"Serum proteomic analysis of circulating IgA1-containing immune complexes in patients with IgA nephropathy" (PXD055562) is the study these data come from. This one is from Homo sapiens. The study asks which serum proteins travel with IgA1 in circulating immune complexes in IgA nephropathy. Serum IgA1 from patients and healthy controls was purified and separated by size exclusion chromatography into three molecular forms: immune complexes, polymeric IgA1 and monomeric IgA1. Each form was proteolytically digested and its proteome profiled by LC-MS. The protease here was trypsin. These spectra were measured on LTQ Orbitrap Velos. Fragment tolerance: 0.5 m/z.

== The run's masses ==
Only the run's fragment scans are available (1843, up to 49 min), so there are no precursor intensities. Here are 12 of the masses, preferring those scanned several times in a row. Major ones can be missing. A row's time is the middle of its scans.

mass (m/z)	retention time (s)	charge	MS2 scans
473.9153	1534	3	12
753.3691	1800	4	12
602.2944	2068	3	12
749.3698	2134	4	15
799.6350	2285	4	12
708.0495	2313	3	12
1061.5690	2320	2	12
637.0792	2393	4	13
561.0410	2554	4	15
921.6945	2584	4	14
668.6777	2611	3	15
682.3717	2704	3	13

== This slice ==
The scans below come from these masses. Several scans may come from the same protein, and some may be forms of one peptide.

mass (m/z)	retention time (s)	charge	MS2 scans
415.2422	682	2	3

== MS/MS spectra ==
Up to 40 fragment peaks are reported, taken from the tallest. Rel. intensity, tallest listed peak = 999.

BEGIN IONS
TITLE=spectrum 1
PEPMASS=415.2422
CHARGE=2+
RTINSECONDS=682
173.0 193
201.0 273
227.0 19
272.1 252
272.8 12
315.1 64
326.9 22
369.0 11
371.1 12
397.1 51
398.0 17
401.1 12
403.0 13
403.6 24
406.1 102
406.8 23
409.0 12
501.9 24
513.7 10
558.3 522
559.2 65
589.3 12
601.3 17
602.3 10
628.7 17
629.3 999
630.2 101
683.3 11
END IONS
First choice: SLAPTAAAK 70%
Annotated peaks: 629.3 (y7) | 558.3 (y6) | 201.0 (b2) | 272.1 (b3) | 173.0 (a2) | 406.1 (precursor-H2O++) | 630.2 (y7 isotope) | 559.2 (y6 isotope) | 315.1 (y7++) | 683.3 (b8)

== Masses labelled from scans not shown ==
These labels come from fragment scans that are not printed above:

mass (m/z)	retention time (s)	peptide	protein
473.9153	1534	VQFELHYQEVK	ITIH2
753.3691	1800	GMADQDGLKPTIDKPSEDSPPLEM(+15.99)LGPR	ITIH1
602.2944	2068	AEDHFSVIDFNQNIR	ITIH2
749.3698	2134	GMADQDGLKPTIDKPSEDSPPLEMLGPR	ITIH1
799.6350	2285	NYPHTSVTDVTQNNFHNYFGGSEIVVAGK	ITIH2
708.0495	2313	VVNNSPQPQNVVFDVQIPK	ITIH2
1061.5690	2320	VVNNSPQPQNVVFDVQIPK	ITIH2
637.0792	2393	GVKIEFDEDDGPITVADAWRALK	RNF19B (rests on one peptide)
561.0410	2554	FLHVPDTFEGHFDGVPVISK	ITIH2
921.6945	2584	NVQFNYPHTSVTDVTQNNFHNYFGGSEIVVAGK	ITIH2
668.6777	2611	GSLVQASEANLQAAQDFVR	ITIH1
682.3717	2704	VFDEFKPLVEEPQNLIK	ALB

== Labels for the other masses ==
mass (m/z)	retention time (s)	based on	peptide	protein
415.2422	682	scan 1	SLAPTAAAK (uncertain)	ITIH2, if the peptide is right